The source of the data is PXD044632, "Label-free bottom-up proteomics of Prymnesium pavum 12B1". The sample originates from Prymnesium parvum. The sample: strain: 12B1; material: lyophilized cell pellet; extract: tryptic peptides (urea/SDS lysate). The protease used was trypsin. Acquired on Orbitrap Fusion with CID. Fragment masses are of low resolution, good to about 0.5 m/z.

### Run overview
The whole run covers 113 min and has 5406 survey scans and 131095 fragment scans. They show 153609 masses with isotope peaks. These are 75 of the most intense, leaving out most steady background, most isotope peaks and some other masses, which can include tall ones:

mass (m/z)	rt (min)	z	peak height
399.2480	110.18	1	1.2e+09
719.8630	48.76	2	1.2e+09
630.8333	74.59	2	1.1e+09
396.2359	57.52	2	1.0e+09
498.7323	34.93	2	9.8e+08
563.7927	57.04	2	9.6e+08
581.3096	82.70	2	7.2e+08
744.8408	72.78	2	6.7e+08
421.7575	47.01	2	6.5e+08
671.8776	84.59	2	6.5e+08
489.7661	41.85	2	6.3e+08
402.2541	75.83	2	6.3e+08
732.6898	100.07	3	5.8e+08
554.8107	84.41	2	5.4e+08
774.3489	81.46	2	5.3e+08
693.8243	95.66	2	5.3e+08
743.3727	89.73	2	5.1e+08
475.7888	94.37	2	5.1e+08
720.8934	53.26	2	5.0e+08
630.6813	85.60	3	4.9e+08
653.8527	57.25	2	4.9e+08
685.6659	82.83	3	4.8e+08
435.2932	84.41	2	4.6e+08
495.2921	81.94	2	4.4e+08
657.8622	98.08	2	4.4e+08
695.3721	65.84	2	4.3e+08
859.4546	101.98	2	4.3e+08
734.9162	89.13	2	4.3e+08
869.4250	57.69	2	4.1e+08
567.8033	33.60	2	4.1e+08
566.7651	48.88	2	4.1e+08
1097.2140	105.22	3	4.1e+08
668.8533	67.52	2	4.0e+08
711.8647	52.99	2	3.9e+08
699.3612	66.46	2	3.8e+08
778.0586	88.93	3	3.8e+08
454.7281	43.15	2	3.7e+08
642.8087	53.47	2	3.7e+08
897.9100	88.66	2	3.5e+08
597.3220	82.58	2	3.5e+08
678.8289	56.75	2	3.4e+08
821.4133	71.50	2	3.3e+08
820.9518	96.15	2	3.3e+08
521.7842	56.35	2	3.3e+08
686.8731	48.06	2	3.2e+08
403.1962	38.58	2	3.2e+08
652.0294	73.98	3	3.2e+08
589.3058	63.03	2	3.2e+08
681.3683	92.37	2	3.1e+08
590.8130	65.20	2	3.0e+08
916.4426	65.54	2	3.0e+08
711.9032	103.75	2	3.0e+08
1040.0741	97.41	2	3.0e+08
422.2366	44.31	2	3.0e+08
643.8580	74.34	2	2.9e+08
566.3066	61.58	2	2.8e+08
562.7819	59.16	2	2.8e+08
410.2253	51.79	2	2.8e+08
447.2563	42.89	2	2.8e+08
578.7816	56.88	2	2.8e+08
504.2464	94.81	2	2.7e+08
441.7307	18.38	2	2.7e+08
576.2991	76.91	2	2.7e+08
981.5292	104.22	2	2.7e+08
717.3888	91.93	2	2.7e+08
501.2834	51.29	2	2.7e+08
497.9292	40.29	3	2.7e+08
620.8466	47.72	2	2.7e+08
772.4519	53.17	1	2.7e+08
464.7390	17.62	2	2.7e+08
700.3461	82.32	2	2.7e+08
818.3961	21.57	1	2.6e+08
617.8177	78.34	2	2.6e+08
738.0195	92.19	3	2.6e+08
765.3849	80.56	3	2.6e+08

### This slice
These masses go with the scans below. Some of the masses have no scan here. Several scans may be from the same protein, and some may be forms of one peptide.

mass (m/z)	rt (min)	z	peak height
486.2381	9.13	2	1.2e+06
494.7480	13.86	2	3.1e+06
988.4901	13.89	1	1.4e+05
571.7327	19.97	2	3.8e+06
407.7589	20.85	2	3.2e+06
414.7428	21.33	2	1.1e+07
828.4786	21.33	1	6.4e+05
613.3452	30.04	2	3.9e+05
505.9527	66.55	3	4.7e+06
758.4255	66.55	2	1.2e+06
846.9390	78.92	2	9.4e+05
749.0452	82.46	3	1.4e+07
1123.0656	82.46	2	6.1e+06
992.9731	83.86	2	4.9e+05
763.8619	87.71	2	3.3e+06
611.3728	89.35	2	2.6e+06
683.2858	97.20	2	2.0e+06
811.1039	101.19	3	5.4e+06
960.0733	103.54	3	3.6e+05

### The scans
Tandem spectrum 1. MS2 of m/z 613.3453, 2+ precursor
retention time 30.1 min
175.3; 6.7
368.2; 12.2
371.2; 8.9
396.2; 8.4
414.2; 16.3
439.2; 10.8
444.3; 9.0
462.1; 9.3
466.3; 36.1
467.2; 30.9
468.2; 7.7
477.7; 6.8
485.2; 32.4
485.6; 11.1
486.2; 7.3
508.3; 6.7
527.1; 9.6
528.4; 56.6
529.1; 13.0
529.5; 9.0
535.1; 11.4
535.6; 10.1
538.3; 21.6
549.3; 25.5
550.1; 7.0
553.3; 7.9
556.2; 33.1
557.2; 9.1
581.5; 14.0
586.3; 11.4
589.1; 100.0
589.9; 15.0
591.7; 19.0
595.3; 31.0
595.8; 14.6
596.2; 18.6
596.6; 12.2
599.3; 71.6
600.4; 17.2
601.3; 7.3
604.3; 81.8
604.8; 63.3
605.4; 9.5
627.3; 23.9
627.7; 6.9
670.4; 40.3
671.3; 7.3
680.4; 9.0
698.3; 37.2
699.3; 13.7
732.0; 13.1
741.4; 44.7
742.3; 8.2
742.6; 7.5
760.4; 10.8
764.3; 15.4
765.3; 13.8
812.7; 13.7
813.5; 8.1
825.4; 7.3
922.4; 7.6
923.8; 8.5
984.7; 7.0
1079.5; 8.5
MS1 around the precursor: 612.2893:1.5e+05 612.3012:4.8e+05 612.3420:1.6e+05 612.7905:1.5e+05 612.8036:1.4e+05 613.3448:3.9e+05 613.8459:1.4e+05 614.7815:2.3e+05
Peak identities:
y6 528.4
y7 599.3
y8 670.4
y9 741.4
y9 2+ 371.2
b5 414.2
b6 485.2
b7 556.2
b8 627.3
b9 698.3
b14 1079.5
b5-H2O 396.2
b7-H2O 538.3
b9-H2O 680.4
parent-H2O 2+ 604.3
b7 isotope 557.2
y7 isotope 600.4
y8 isotope 671.3
b9 isotope 699.3
y9 isotope 742.3
Call: AVAATAAAAPAAAAK
Reliability: almost certain, 99%
Protein: Dihydrolipoamide acetyltransferase component of pyruvate dehydrogenase complex (AB1Y20_011740, A0AB34II98)

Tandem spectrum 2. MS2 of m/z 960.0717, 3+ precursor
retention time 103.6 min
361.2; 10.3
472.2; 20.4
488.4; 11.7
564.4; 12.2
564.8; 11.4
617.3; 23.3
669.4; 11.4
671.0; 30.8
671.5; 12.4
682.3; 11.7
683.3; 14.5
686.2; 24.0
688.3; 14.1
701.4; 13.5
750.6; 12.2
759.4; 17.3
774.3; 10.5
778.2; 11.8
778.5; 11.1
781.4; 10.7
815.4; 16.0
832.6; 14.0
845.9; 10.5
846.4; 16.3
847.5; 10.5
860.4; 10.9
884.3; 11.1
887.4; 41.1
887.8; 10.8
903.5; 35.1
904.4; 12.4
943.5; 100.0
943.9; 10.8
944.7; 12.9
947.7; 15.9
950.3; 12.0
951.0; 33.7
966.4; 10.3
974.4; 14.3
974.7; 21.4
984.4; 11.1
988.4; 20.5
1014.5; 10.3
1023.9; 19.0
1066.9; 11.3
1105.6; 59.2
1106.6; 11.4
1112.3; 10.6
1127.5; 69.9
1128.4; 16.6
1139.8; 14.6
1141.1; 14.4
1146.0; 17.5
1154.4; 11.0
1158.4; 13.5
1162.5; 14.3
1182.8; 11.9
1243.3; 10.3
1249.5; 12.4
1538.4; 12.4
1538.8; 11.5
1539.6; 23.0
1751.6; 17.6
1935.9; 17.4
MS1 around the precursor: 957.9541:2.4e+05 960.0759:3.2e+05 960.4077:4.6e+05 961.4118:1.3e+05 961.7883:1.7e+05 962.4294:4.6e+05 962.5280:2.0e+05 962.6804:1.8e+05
Peak identities:
y4 488.4
y5 617.3
y6 688.3
y7 759.4
y8 846.4
y9 943.5
y9 2+ 472.2
y10 1014.5
y11 1127.5
y11 2+ 564.4
y13 2+ 686.2
y17 2+ 887.4
y19 2+ 988.4
y20 2+ 1023.9
b8 701.4
b10 903.5
b11 974.4
b12 1105.6
b13 1162.5
b18 1751.6
y18-H2O 2+ 943.9
y22-H2O 2+ 1146.0
b8-H2O 683.3
y8 isotope 847.5
b10 isotope 904.4
b12 isotope 1106.6
y11 isotope 1128.4
Call: AVADAAAMMAAMGDDDDEP[Oxidation]APSAAELEAR
Reliability: highly likely, 90%
Competing matches: AVADAAAMMAAM[Oxidation]GDDDDEPAPSAAELEAR [less likely, 5%]
Too few site-determining ions to place the modification firmly.
Protein: Uncharacterized protein (AB1Y20_013909, A0AB34IEI7)

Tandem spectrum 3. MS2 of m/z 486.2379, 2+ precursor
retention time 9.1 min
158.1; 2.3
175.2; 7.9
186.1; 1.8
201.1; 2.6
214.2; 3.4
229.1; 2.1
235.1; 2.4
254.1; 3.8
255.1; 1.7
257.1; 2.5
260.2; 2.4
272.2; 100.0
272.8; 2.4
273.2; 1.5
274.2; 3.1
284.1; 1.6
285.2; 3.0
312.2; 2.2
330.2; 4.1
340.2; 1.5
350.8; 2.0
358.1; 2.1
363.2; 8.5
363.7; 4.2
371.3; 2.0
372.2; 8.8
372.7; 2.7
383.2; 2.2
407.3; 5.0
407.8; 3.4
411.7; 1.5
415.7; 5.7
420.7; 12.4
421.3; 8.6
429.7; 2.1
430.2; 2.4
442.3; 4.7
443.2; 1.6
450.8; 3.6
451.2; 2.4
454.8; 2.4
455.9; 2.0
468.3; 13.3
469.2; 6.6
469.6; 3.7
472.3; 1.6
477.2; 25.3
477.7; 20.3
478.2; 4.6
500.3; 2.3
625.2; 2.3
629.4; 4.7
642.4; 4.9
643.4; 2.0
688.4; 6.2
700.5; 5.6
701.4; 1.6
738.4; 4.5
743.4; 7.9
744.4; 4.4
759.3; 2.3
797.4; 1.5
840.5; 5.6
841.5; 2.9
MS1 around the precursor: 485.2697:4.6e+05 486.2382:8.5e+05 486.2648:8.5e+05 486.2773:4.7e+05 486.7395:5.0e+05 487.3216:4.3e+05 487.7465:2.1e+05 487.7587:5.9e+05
Peak identities:
y1 175.2
y3 383.2
y7 743.4
y7 2+ 372.2
y8 840.5
y8 2+ 420.7
b2 229.1
b3 330.2
b8 797.4
y1-NH3 158.1
y7-H2O 2+ 363.2
a2 201.1
parent-H2O 2+ 477.2
y7 isotope 744.4
y8 isotope 841.5
Call: MPTGTTAHR
Reliability: more likely than not, 80%
Protein: Uncharacterized protein (AB1Y20_021749, A0AB34JN38), if the peptide is right

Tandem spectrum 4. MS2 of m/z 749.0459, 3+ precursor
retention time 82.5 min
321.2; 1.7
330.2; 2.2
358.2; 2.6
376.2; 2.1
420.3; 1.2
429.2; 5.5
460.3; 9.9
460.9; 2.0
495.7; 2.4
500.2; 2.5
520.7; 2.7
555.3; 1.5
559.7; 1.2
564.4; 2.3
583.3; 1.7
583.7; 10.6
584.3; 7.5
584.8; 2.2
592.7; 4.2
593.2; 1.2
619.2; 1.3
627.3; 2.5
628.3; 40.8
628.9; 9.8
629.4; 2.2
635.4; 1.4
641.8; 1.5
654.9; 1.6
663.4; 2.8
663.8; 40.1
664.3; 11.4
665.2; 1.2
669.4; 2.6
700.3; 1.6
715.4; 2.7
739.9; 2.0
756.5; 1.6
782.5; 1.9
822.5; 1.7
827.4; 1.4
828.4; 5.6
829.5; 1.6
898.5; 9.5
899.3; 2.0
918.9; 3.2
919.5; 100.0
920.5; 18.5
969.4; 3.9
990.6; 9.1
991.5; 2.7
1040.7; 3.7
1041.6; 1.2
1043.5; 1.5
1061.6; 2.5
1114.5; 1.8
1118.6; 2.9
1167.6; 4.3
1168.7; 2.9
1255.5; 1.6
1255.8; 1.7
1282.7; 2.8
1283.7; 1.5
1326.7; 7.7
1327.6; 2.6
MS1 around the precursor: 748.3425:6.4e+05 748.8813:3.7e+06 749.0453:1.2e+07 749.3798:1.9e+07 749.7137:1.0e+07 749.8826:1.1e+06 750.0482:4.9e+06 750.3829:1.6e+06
Peak identities:
y7 2+ 376.2
y9 919.5
y9 2+ 460.3
y10 990.6
y11 1061.6
y12 1118.6
b6 627.3
b9 898.5
b10 969.4
b12 2+ 564.4
b13 2+ 592.7
b14 2+ 628.3
b15 1326.7
b15 2+ 663.8
b13-H2O 2+ 583.7
b9 isotope 899.3
y9 isotope 920.5
y10 isotope 991.5
b15 isotope 1327.6
Call: IVAEDVEAAAASGAAPAPAYVSSK
Reliability: almost certain, 99%
Protein: Dihydrolipoamide acetyltransferase component of pyruvate dehydrogenase complex (AB1Y20_011740, A0AB34II98)

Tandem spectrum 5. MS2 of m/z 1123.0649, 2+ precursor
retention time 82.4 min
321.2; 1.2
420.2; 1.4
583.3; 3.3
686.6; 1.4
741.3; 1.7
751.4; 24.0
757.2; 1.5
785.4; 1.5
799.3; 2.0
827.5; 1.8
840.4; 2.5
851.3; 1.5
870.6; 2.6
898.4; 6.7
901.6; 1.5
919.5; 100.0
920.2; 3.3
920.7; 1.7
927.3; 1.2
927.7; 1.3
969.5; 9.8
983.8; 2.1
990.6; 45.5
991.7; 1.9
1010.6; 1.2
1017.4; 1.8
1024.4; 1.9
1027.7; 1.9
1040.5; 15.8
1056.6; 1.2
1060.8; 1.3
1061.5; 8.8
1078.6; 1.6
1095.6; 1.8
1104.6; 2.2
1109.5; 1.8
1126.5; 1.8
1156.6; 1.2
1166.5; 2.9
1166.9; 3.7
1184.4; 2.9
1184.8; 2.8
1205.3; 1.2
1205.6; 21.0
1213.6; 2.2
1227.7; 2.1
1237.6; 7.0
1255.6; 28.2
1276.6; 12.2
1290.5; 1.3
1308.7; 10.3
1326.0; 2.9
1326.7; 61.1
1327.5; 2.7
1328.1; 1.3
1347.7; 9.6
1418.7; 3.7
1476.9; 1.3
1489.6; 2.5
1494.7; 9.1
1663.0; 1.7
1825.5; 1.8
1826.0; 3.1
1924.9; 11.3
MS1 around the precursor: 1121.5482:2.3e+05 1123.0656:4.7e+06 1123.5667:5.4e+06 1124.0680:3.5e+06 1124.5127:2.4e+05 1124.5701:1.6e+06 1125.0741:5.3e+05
The same neutral mass as scan 4, in a different charge state and at about the same time. Recurring here: scan 4's b9, b10, b15, y9, y10 and y11.
Peak identities:
y5 583.3
y7 751.4
y9 919.5
y10 990.6
y11 1061.5
y13 1205.6
y14 1276.6
y15 1347.7
y16 1418.7
y17 1489.6
b8 827.5
b9 898.4
b10 969.5
b11 1040.5
b14 1255.6
b15 1326.7
b17 1494.7
b20 1826.0
b21 1924.9
b12-H2O 1109.5
b13-H2O 1166.5
b14-H2O 1237.6
b15-H2O 1308.7
a9 870.6
a14 1227.7
y10 isotope 991.7
Call: IVAEDVEAAAASGAAPAPAYVSSK
Reliability: almost certain, 99%
Protein: Dihydrolipoamide acetyltransferase component of pyruvate dehydrogenase complex (AB1Y20_011740, A0AB34II98)

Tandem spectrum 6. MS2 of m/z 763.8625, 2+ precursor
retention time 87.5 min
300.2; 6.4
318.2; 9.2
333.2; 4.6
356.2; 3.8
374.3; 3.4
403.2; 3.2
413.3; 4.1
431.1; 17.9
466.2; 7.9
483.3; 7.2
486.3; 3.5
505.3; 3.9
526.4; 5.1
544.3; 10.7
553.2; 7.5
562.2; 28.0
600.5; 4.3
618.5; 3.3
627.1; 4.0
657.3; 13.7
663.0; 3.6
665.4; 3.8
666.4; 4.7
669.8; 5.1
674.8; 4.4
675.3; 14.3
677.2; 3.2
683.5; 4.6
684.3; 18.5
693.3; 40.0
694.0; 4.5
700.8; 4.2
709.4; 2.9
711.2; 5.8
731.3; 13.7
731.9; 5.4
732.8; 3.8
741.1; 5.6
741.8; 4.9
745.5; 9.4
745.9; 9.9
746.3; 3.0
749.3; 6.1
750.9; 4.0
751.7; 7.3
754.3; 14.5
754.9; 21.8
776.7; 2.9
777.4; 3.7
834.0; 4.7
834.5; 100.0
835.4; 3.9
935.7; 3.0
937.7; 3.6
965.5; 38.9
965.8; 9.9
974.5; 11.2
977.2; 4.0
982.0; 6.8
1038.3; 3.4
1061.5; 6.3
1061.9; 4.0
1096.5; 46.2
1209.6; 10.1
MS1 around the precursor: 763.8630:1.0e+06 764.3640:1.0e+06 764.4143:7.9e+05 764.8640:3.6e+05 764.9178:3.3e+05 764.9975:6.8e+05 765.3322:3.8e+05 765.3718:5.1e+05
Peak identities:
y4 466.2
y5 553.2
y6 666.4
y8 834.5
y9 965.5
y9 2+ 483.3
y10 1096.5
y11 1209.6
y12 2+ 669.8
b3 318.2
b4 431.1
b5 562.2
b6 693.3
b9 974.5
b10 1061.5
b3-H2O 300.2
b4-H2O 413.3
b5-H2O 544.3
b6-H2O 675.3
a4 403.2
parent-H2O 2+ 754.9
y8 isotope 835.4
Call: STEIMMPALSSTMK
Reliability: almost certain, 99%
Protein: Dihydrolipoamide acetyltransferase component of pyruvate dehydrogenase complex (AB1Y20_011740, A0AB34II98)

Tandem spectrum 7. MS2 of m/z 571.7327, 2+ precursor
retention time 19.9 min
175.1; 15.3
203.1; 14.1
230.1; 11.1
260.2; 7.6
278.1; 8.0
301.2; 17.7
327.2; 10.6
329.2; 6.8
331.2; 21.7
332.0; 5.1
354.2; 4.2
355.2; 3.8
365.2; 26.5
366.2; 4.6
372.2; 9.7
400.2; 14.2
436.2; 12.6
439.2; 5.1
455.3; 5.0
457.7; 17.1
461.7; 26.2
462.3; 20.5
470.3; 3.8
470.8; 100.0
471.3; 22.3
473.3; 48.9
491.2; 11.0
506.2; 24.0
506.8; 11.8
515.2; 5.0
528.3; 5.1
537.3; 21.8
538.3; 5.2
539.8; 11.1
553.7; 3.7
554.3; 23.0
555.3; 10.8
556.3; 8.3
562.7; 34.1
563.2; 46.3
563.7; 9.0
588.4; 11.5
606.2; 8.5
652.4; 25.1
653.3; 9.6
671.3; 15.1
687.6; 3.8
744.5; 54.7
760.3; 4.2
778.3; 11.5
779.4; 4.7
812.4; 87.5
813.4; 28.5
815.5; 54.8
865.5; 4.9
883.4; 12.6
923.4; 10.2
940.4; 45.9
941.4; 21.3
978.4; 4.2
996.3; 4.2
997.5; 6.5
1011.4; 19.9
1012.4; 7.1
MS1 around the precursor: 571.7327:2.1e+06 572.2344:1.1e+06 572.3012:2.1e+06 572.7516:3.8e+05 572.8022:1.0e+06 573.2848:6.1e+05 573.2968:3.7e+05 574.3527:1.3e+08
Peak identities:
y2 278.1
y3 365.2
y4 436.2
y5 537.3
y6 652.4
y7 812.4
y8 940.4
y8 2+ 470.8
y9 1011.4
y9 2+ 506.2
b2 203.1
b3 331.2
b4 491.2
b5 606.2
b7 778.3
b8 865.5
b9 996.3
y8-NH3 923.4
b7-H2O 760.3
b9-H2O 978.4
a2 175.1
parent-H2O 2+ 563.2
y3 isotope 366.2
y5 isotope 538.3
y6 isotope 653.3
b7 isotope 779.4
y7 isotope 813.4
y8 isotope 941.4
y9 isotope 1012.4
Call: MAQC[Carbamidomethyl]DTASMK
Reliability: almost certain, 99%
Protein: TIR domain-containing protein (AB1Y20_014232, A0AB34IFM4)

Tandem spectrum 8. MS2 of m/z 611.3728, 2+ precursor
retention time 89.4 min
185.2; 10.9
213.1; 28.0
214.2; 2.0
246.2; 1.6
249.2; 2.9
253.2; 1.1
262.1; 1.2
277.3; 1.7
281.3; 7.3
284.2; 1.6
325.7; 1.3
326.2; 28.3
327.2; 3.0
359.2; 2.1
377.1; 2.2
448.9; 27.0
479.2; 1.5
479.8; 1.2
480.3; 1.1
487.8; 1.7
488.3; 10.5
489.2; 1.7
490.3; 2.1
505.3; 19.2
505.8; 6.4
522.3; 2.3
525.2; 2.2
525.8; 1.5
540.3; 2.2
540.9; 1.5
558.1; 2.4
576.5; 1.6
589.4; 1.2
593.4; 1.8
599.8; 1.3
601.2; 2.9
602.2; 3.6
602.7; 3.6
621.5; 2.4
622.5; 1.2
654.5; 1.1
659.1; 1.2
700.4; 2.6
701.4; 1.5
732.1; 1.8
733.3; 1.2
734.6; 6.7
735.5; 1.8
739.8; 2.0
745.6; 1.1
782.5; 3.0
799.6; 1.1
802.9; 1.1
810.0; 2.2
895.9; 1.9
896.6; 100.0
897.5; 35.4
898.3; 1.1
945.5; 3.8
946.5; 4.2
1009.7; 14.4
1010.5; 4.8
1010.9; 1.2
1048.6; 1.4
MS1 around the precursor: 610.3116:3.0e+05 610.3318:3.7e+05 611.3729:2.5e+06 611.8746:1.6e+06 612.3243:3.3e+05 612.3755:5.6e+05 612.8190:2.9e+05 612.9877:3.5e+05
Peak identities:
y4 488.3
y5 601.2
y6 700.4
y8 896.6
y8 2+ 448.9
y9 1009.7
y9 2+ 505.3
b2 213.1
b3 326.2
b5 522.3
b6 621.5
b7 734.6
y7-NH3 782.5
a2 185.2
y4 isotope 489.2
b6 isotope 622.5
y6 isotope 701.4
b7 isotope 735.5
y8 isotope 897.5
Call: VIIPVVLPEDK
Reliability: almost certain, 99%
Protein: TIR domain-containing protein (AB1Y20_014232, A0AB34IFM4)

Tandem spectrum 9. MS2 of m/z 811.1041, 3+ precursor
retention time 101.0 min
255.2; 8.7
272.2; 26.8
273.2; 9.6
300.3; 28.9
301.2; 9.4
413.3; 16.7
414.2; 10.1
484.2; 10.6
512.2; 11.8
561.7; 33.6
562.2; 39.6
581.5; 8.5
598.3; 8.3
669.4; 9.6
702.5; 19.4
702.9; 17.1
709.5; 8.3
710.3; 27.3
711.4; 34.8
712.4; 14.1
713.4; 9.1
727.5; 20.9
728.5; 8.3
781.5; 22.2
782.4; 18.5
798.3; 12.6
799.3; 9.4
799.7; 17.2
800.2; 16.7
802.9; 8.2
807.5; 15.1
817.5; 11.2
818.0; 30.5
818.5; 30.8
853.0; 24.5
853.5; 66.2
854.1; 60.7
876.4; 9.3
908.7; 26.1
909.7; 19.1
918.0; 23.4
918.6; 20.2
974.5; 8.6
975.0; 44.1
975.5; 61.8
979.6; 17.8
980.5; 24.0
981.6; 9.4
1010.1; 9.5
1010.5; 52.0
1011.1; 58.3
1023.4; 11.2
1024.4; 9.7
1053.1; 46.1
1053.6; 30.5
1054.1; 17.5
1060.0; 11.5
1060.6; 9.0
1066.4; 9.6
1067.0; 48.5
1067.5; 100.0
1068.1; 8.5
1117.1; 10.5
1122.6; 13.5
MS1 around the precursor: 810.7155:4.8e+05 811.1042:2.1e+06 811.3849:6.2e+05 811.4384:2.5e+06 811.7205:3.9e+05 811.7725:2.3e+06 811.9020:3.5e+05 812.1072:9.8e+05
Peak identities:
y7 807.5
y9 979.6
y16 2+ 817.5
y17 2+ 853.5
y19 2+ 974.5
y20 2+ 1010.5
y21 2+ 1067.0
y21 3+ 711.4
b2 300.3
b3 413.3
b4 484.2
b5 598.3
b6 727.5
b7 798.3
b6-H2O 709.5
b7-NH3 781.5
a2 272.2
y6 or b6-NH3 710.3
y8 or y18-H2O 2+ 908.7
b18 2+ or y18 2+ 918.0
b6 isotope 728.5
Call: WLLANEAPLSNSGVATPLHTLAR
Reliability: almost certain, 99%
Protein: TIR domain-containing protein (AB1Y20_014232, A0AB34IFM4)

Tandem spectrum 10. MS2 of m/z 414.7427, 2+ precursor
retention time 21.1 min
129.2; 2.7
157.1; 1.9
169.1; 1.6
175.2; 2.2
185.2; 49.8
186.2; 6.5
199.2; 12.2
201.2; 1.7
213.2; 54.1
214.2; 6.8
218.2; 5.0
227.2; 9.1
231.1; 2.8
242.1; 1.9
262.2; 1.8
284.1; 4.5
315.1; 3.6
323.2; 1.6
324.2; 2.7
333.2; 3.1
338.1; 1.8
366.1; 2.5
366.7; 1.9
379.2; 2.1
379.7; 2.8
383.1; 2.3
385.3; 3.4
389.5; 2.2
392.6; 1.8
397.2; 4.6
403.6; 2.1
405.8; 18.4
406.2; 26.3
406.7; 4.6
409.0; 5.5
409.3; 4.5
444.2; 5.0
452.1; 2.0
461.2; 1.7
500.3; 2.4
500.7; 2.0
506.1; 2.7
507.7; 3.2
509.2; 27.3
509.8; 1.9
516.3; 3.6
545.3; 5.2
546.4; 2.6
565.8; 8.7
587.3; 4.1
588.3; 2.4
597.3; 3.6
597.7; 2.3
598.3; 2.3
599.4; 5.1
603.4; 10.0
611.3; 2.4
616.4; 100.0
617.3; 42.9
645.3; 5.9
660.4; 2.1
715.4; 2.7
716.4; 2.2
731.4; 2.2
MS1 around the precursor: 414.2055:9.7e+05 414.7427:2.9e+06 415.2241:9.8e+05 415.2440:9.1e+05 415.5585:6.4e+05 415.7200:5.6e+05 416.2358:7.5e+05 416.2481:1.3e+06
Peak identities:
y2 218.2
y4 444.2
y5 545.3
y6 616.4
y7 715.4
b2 213.2
b3 284.1
b4 385.3
b6 611.3
a2 185.2
parent-H2O 2+ 405.8
y5 isotope 546.4
y6 isotope 617.3
Call: LVATPEAK
Reliability: almost certain, 99%
Protein: Dihydrolipoamide acetyltransferase component of pyruvate dehydrogenase complex (AB1Y20_011740, A0AB34II98)

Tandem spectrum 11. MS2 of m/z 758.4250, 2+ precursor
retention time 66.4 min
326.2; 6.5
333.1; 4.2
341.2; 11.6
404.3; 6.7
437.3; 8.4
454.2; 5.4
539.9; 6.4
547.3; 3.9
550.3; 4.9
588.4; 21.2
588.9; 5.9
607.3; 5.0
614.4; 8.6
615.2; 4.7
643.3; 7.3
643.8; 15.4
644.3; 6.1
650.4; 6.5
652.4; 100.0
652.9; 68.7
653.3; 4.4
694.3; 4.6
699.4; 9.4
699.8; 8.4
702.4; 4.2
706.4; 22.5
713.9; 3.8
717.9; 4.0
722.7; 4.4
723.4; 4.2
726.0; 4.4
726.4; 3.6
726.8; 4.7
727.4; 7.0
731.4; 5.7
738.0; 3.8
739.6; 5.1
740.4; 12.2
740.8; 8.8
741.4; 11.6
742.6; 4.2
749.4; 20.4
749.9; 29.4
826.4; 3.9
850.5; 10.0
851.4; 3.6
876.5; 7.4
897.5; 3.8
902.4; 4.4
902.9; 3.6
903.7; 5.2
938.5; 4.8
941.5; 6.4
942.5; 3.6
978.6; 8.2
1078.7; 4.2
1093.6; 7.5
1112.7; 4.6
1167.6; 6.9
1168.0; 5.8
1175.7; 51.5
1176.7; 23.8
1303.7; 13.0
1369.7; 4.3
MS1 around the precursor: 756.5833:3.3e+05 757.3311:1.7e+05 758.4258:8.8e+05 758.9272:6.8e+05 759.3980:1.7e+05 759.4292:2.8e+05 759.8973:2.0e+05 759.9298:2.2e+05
Peak identities:
y3 333.1
y4 404.3
y6 614.4
y7 727.4
y8 826.4
y9 941.5
y10 1078.7
y10 2+ 539.9
y11 1175.7
y11 2+ 588.4
y12 1303.7
y12 2+ 652.4
b3 341.2
b8 902.4
b10 1112.7
b13 1369.7
a5 547.3
parent-H2O 2+ 749.4
y9 isotope 942.5
y11 isotope 1176.7
Call: IVQPHDVLPIAEGK
Reliability: almost certain, 99%
Protein: TIR domain-containing protein (AB1Y20_014232, A0AB34IFM4)

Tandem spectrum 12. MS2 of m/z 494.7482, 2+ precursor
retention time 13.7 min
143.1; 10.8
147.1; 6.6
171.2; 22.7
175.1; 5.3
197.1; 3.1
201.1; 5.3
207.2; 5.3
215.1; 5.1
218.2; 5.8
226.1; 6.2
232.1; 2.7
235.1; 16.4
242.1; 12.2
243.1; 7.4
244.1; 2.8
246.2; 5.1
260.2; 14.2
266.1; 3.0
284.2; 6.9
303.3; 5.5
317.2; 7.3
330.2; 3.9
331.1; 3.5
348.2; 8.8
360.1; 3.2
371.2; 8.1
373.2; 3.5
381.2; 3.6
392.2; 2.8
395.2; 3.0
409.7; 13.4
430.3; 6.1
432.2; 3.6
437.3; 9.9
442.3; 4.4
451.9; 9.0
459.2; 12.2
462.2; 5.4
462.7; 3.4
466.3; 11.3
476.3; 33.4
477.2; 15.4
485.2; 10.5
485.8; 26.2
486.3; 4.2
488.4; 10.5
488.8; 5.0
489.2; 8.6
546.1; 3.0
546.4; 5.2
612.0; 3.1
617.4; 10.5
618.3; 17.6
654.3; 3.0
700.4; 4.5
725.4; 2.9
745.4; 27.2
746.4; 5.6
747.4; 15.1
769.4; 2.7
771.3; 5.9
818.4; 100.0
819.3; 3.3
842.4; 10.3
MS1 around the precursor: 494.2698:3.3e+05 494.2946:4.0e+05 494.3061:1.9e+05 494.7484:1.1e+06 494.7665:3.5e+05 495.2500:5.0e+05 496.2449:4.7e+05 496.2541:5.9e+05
Peak identities:
y1 147.1
y2 218.2
y6 618.3
y7 747.4
y8 818.4
y8 2+ 409.7
y9 2+ 459.2
b2 171.2
b3 242.1
b4 371.2
b7 700.4
b8 771.3
b9 842.4
y2-NH3 201.1
a2 143.1
parent-H2O 2+ 485.8
y8 isotope 819.3
Call: AVAEEEAAAK
Reliability: almost certain, 99%
Protein: Uncharacterized protein (AB1Y20_013909, A0AB34IEI7)

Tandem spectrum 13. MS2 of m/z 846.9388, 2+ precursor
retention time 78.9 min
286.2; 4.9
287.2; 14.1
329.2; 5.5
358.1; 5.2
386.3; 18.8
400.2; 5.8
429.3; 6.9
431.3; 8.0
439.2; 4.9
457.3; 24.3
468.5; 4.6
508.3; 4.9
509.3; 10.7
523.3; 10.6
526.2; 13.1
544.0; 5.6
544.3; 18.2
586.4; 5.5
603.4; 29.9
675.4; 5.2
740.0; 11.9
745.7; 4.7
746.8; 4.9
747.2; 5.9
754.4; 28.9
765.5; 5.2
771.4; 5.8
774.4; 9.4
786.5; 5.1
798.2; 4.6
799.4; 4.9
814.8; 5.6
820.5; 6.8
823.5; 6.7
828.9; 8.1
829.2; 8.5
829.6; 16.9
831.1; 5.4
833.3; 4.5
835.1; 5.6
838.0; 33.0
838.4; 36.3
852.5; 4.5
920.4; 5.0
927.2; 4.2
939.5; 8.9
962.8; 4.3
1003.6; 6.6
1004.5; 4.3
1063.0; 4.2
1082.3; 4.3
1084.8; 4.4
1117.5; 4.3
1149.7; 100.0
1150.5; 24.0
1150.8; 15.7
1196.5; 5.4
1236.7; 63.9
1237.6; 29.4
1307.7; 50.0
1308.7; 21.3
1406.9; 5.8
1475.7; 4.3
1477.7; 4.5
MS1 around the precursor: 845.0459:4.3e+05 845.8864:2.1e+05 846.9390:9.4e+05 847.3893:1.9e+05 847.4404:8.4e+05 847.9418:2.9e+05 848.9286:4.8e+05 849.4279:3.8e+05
Peak identities:
y7 765.5
y8 852.5
y9 939.5
y11 1149.7
y12 1236.7
y13 1307.7
y14 1406.9
y15 1477.7
b3 287.2
b4 386.3
b5 457.3
b6 544.3
b8 754.4
b15 1475.7
b5-H2O 439.2
b6-H2O 526.2
b9-H2O 823.5
a4 358.1
a5 429.3
parent-H2O 2+ 838.0
y11 isotope 1150.5
y12 isotope 1237.6
y13 isotope 1308.7
Call: SQAVASPISSYELAAAK
Reliability: almost certain, 99%
Protein: Uncharacterized protein (AB1Y20_013909, A0AB34IEI7)

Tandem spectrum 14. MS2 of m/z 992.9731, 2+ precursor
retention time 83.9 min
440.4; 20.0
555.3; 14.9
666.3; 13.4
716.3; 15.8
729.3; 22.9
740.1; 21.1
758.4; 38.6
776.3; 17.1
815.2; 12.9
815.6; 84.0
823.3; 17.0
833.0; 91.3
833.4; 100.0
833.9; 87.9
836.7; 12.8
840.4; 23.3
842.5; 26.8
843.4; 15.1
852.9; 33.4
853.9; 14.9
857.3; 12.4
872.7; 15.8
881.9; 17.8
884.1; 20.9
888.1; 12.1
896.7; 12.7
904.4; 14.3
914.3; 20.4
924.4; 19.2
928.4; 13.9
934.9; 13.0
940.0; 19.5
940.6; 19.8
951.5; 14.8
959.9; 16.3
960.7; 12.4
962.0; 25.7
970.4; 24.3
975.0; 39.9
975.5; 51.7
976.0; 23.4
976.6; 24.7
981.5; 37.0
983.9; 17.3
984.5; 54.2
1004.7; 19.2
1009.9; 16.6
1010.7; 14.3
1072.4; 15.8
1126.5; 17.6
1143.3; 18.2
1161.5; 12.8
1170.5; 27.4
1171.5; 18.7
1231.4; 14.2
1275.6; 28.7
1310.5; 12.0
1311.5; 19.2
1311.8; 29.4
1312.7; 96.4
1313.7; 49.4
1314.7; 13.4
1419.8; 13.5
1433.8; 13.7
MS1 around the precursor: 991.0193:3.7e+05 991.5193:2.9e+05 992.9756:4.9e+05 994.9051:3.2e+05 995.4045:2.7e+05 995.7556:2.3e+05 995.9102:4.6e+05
Peak identities:
y6 758.4
y7 815.6
y8 914.3
y10 1072.4
b8 729.3
b9 842.5
b13 1170.5
parent-H2O 2+ 983.9
b9 isotope 843.4
b13 isotope 1171.5
Call: AAEEAGEALASAVGPSYYTK
Reliability: highly likely, 90%
Protein: Uncharacterized protein (AB1Y20_013909, A0AB34IEI7)

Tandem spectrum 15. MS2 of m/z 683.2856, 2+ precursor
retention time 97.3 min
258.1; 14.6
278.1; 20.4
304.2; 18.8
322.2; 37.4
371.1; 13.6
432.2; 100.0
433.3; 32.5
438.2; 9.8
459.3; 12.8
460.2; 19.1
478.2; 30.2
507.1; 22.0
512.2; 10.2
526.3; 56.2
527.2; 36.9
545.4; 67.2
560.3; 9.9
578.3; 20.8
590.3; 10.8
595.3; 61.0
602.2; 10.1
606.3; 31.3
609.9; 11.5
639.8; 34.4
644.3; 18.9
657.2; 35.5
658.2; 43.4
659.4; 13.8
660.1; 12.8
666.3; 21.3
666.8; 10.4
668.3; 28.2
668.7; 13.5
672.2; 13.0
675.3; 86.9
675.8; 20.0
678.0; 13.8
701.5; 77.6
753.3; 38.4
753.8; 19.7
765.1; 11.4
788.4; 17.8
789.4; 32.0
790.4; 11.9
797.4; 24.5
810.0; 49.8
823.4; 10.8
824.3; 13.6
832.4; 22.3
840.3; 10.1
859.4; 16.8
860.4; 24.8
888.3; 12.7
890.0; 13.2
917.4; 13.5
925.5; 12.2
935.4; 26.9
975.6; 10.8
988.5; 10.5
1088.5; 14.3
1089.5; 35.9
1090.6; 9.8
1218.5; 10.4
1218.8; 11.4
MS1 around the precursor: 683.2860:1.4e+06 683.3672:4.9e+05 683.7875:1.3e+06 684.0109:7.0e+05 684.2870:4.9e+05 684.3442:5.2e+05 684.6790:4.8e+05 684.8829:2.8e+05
Peak identities:
y2 322.2
y4 526.3
y5 657.2
y6 788.4
y7 859.4
y9 1088.5
b2 278.1
b4 507.1
b5 578.3
b7 840.3
y2-H2O 304.2
b5-H2O 560.3
Call: YNNDAMMGFFR
Reliability: highly likely, 90%
Protein: TIR domain-containing protein (AB1Y20_014232, A0AB34IFM4)

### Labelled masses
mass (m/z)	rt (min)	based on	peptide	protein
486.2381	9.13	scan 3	MPTGTTAHR (uncertain)	Uncharacterized protein (A0AB34JN38), if the peptide is right
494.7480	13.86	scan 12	AVAEEEAAAK	Uncharacterized protein (A0AB34IEI7)
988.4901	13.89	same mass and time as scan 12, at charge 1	AVAEEEAAAK	Uncharacterized protein (A0AB34IEI7)
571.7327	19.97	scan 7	MAQC[Carbamidomethyl]DTASMK	TIR domain-containing protein (A0AB34IFM4)
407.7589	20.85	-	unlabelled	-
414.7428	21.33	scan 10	LVATPEAK	Dihydrolipoamide acetyltransferase component of pyruvate dehydrogenase complex (A0AB34II98)
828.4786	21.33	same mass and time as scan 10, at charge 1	LVATPEAK	Dihydrolipoamide acetyltransferase component of pyruvate dehydrogenase complex (A0AB34II98)
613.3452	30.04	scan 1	AVAATAAAAPAAAAK	Dihydrolipoamide acetyltransferase component of pyruvate dehydrogenase complex (A0AB34II98)
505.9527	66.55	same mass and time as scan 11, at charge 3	IVQPHDVLPIAEGK	TIR domain-containing protein (A0AB34IFM4)
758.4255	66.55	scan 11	IVQPHDVLPIAEGK	TIR domain-containing protein (A0AB34IFM4)
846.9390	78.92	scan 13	SQAVASPISSYELAAAK	Uncharacterized protein (A0AB34IEI7)
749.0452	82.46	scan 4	IVAEDVEAAAASGAAPAPAYVSSK	Dihydrolipoamide acetyltransferase component of pyruvate dehydrogenase complex (A0AB34II98)
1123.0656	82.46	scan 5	IVAEDVEAAAASGAAPAPAYVSSK	Dihydrolipoamide acetyltransferase component of pyruvate dehydrogenase complex (A0AB34II98)
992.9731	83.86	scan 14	AAEEAGEALASAVGPSYYTK	Uncharacterized protein (A0AB34IEI7)
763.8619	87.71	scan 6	STEIMMPALSSTMK	Dihydrolipoamide acetyltransferase component of pyruvate dehydrogenase complex (A0AB34II98)
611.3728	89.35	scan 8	VIIPVVLPEDK	TIR domain-containing protein (A0AB34IFM4)
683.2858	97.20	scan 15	YNNDAMMGFFR	TIR domain-containing protein (A0AB34IFM4)
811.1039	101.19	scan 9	WLLANEAPLSNSGVATPLHTLAR	TIR domain-containing protein (A0AB34IFM4)
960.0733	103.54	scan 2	AVADAAAMMAAMGDDDDEP[Oxidation]APSAAELEAR (site uncertain)	Uncharacterized protein (A0AB34IEI7)

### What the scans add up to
- Scans 1, 4, 5, 6 and 10: 4 peptides of Dihydrolipoamide acetyltransferase component of pyruvate dehydrogenase complex (AB1Y20_011740, A0AB34II98). These scans cover residues 41-54, 304-335 and 383-397 of its 639 residues.
- Scans 2, 12, 13 and 14: 4 peptides of Uncharacterized protein (AB1Y20_013909, A0AB34IEI7). These scans cover residues 518-527, 537-565, 1145-1161 and 1298-1317 of its 1354 residues.
- Scans 7, 8, 9, 11 and 15: 5 peptides of TIR domain-containing protein (AB1Y20_014232, A0AB34IFM4). These scans cover residues 57-79, 118-128, 267-280, 327-336 and 378-388 of its 429 residues.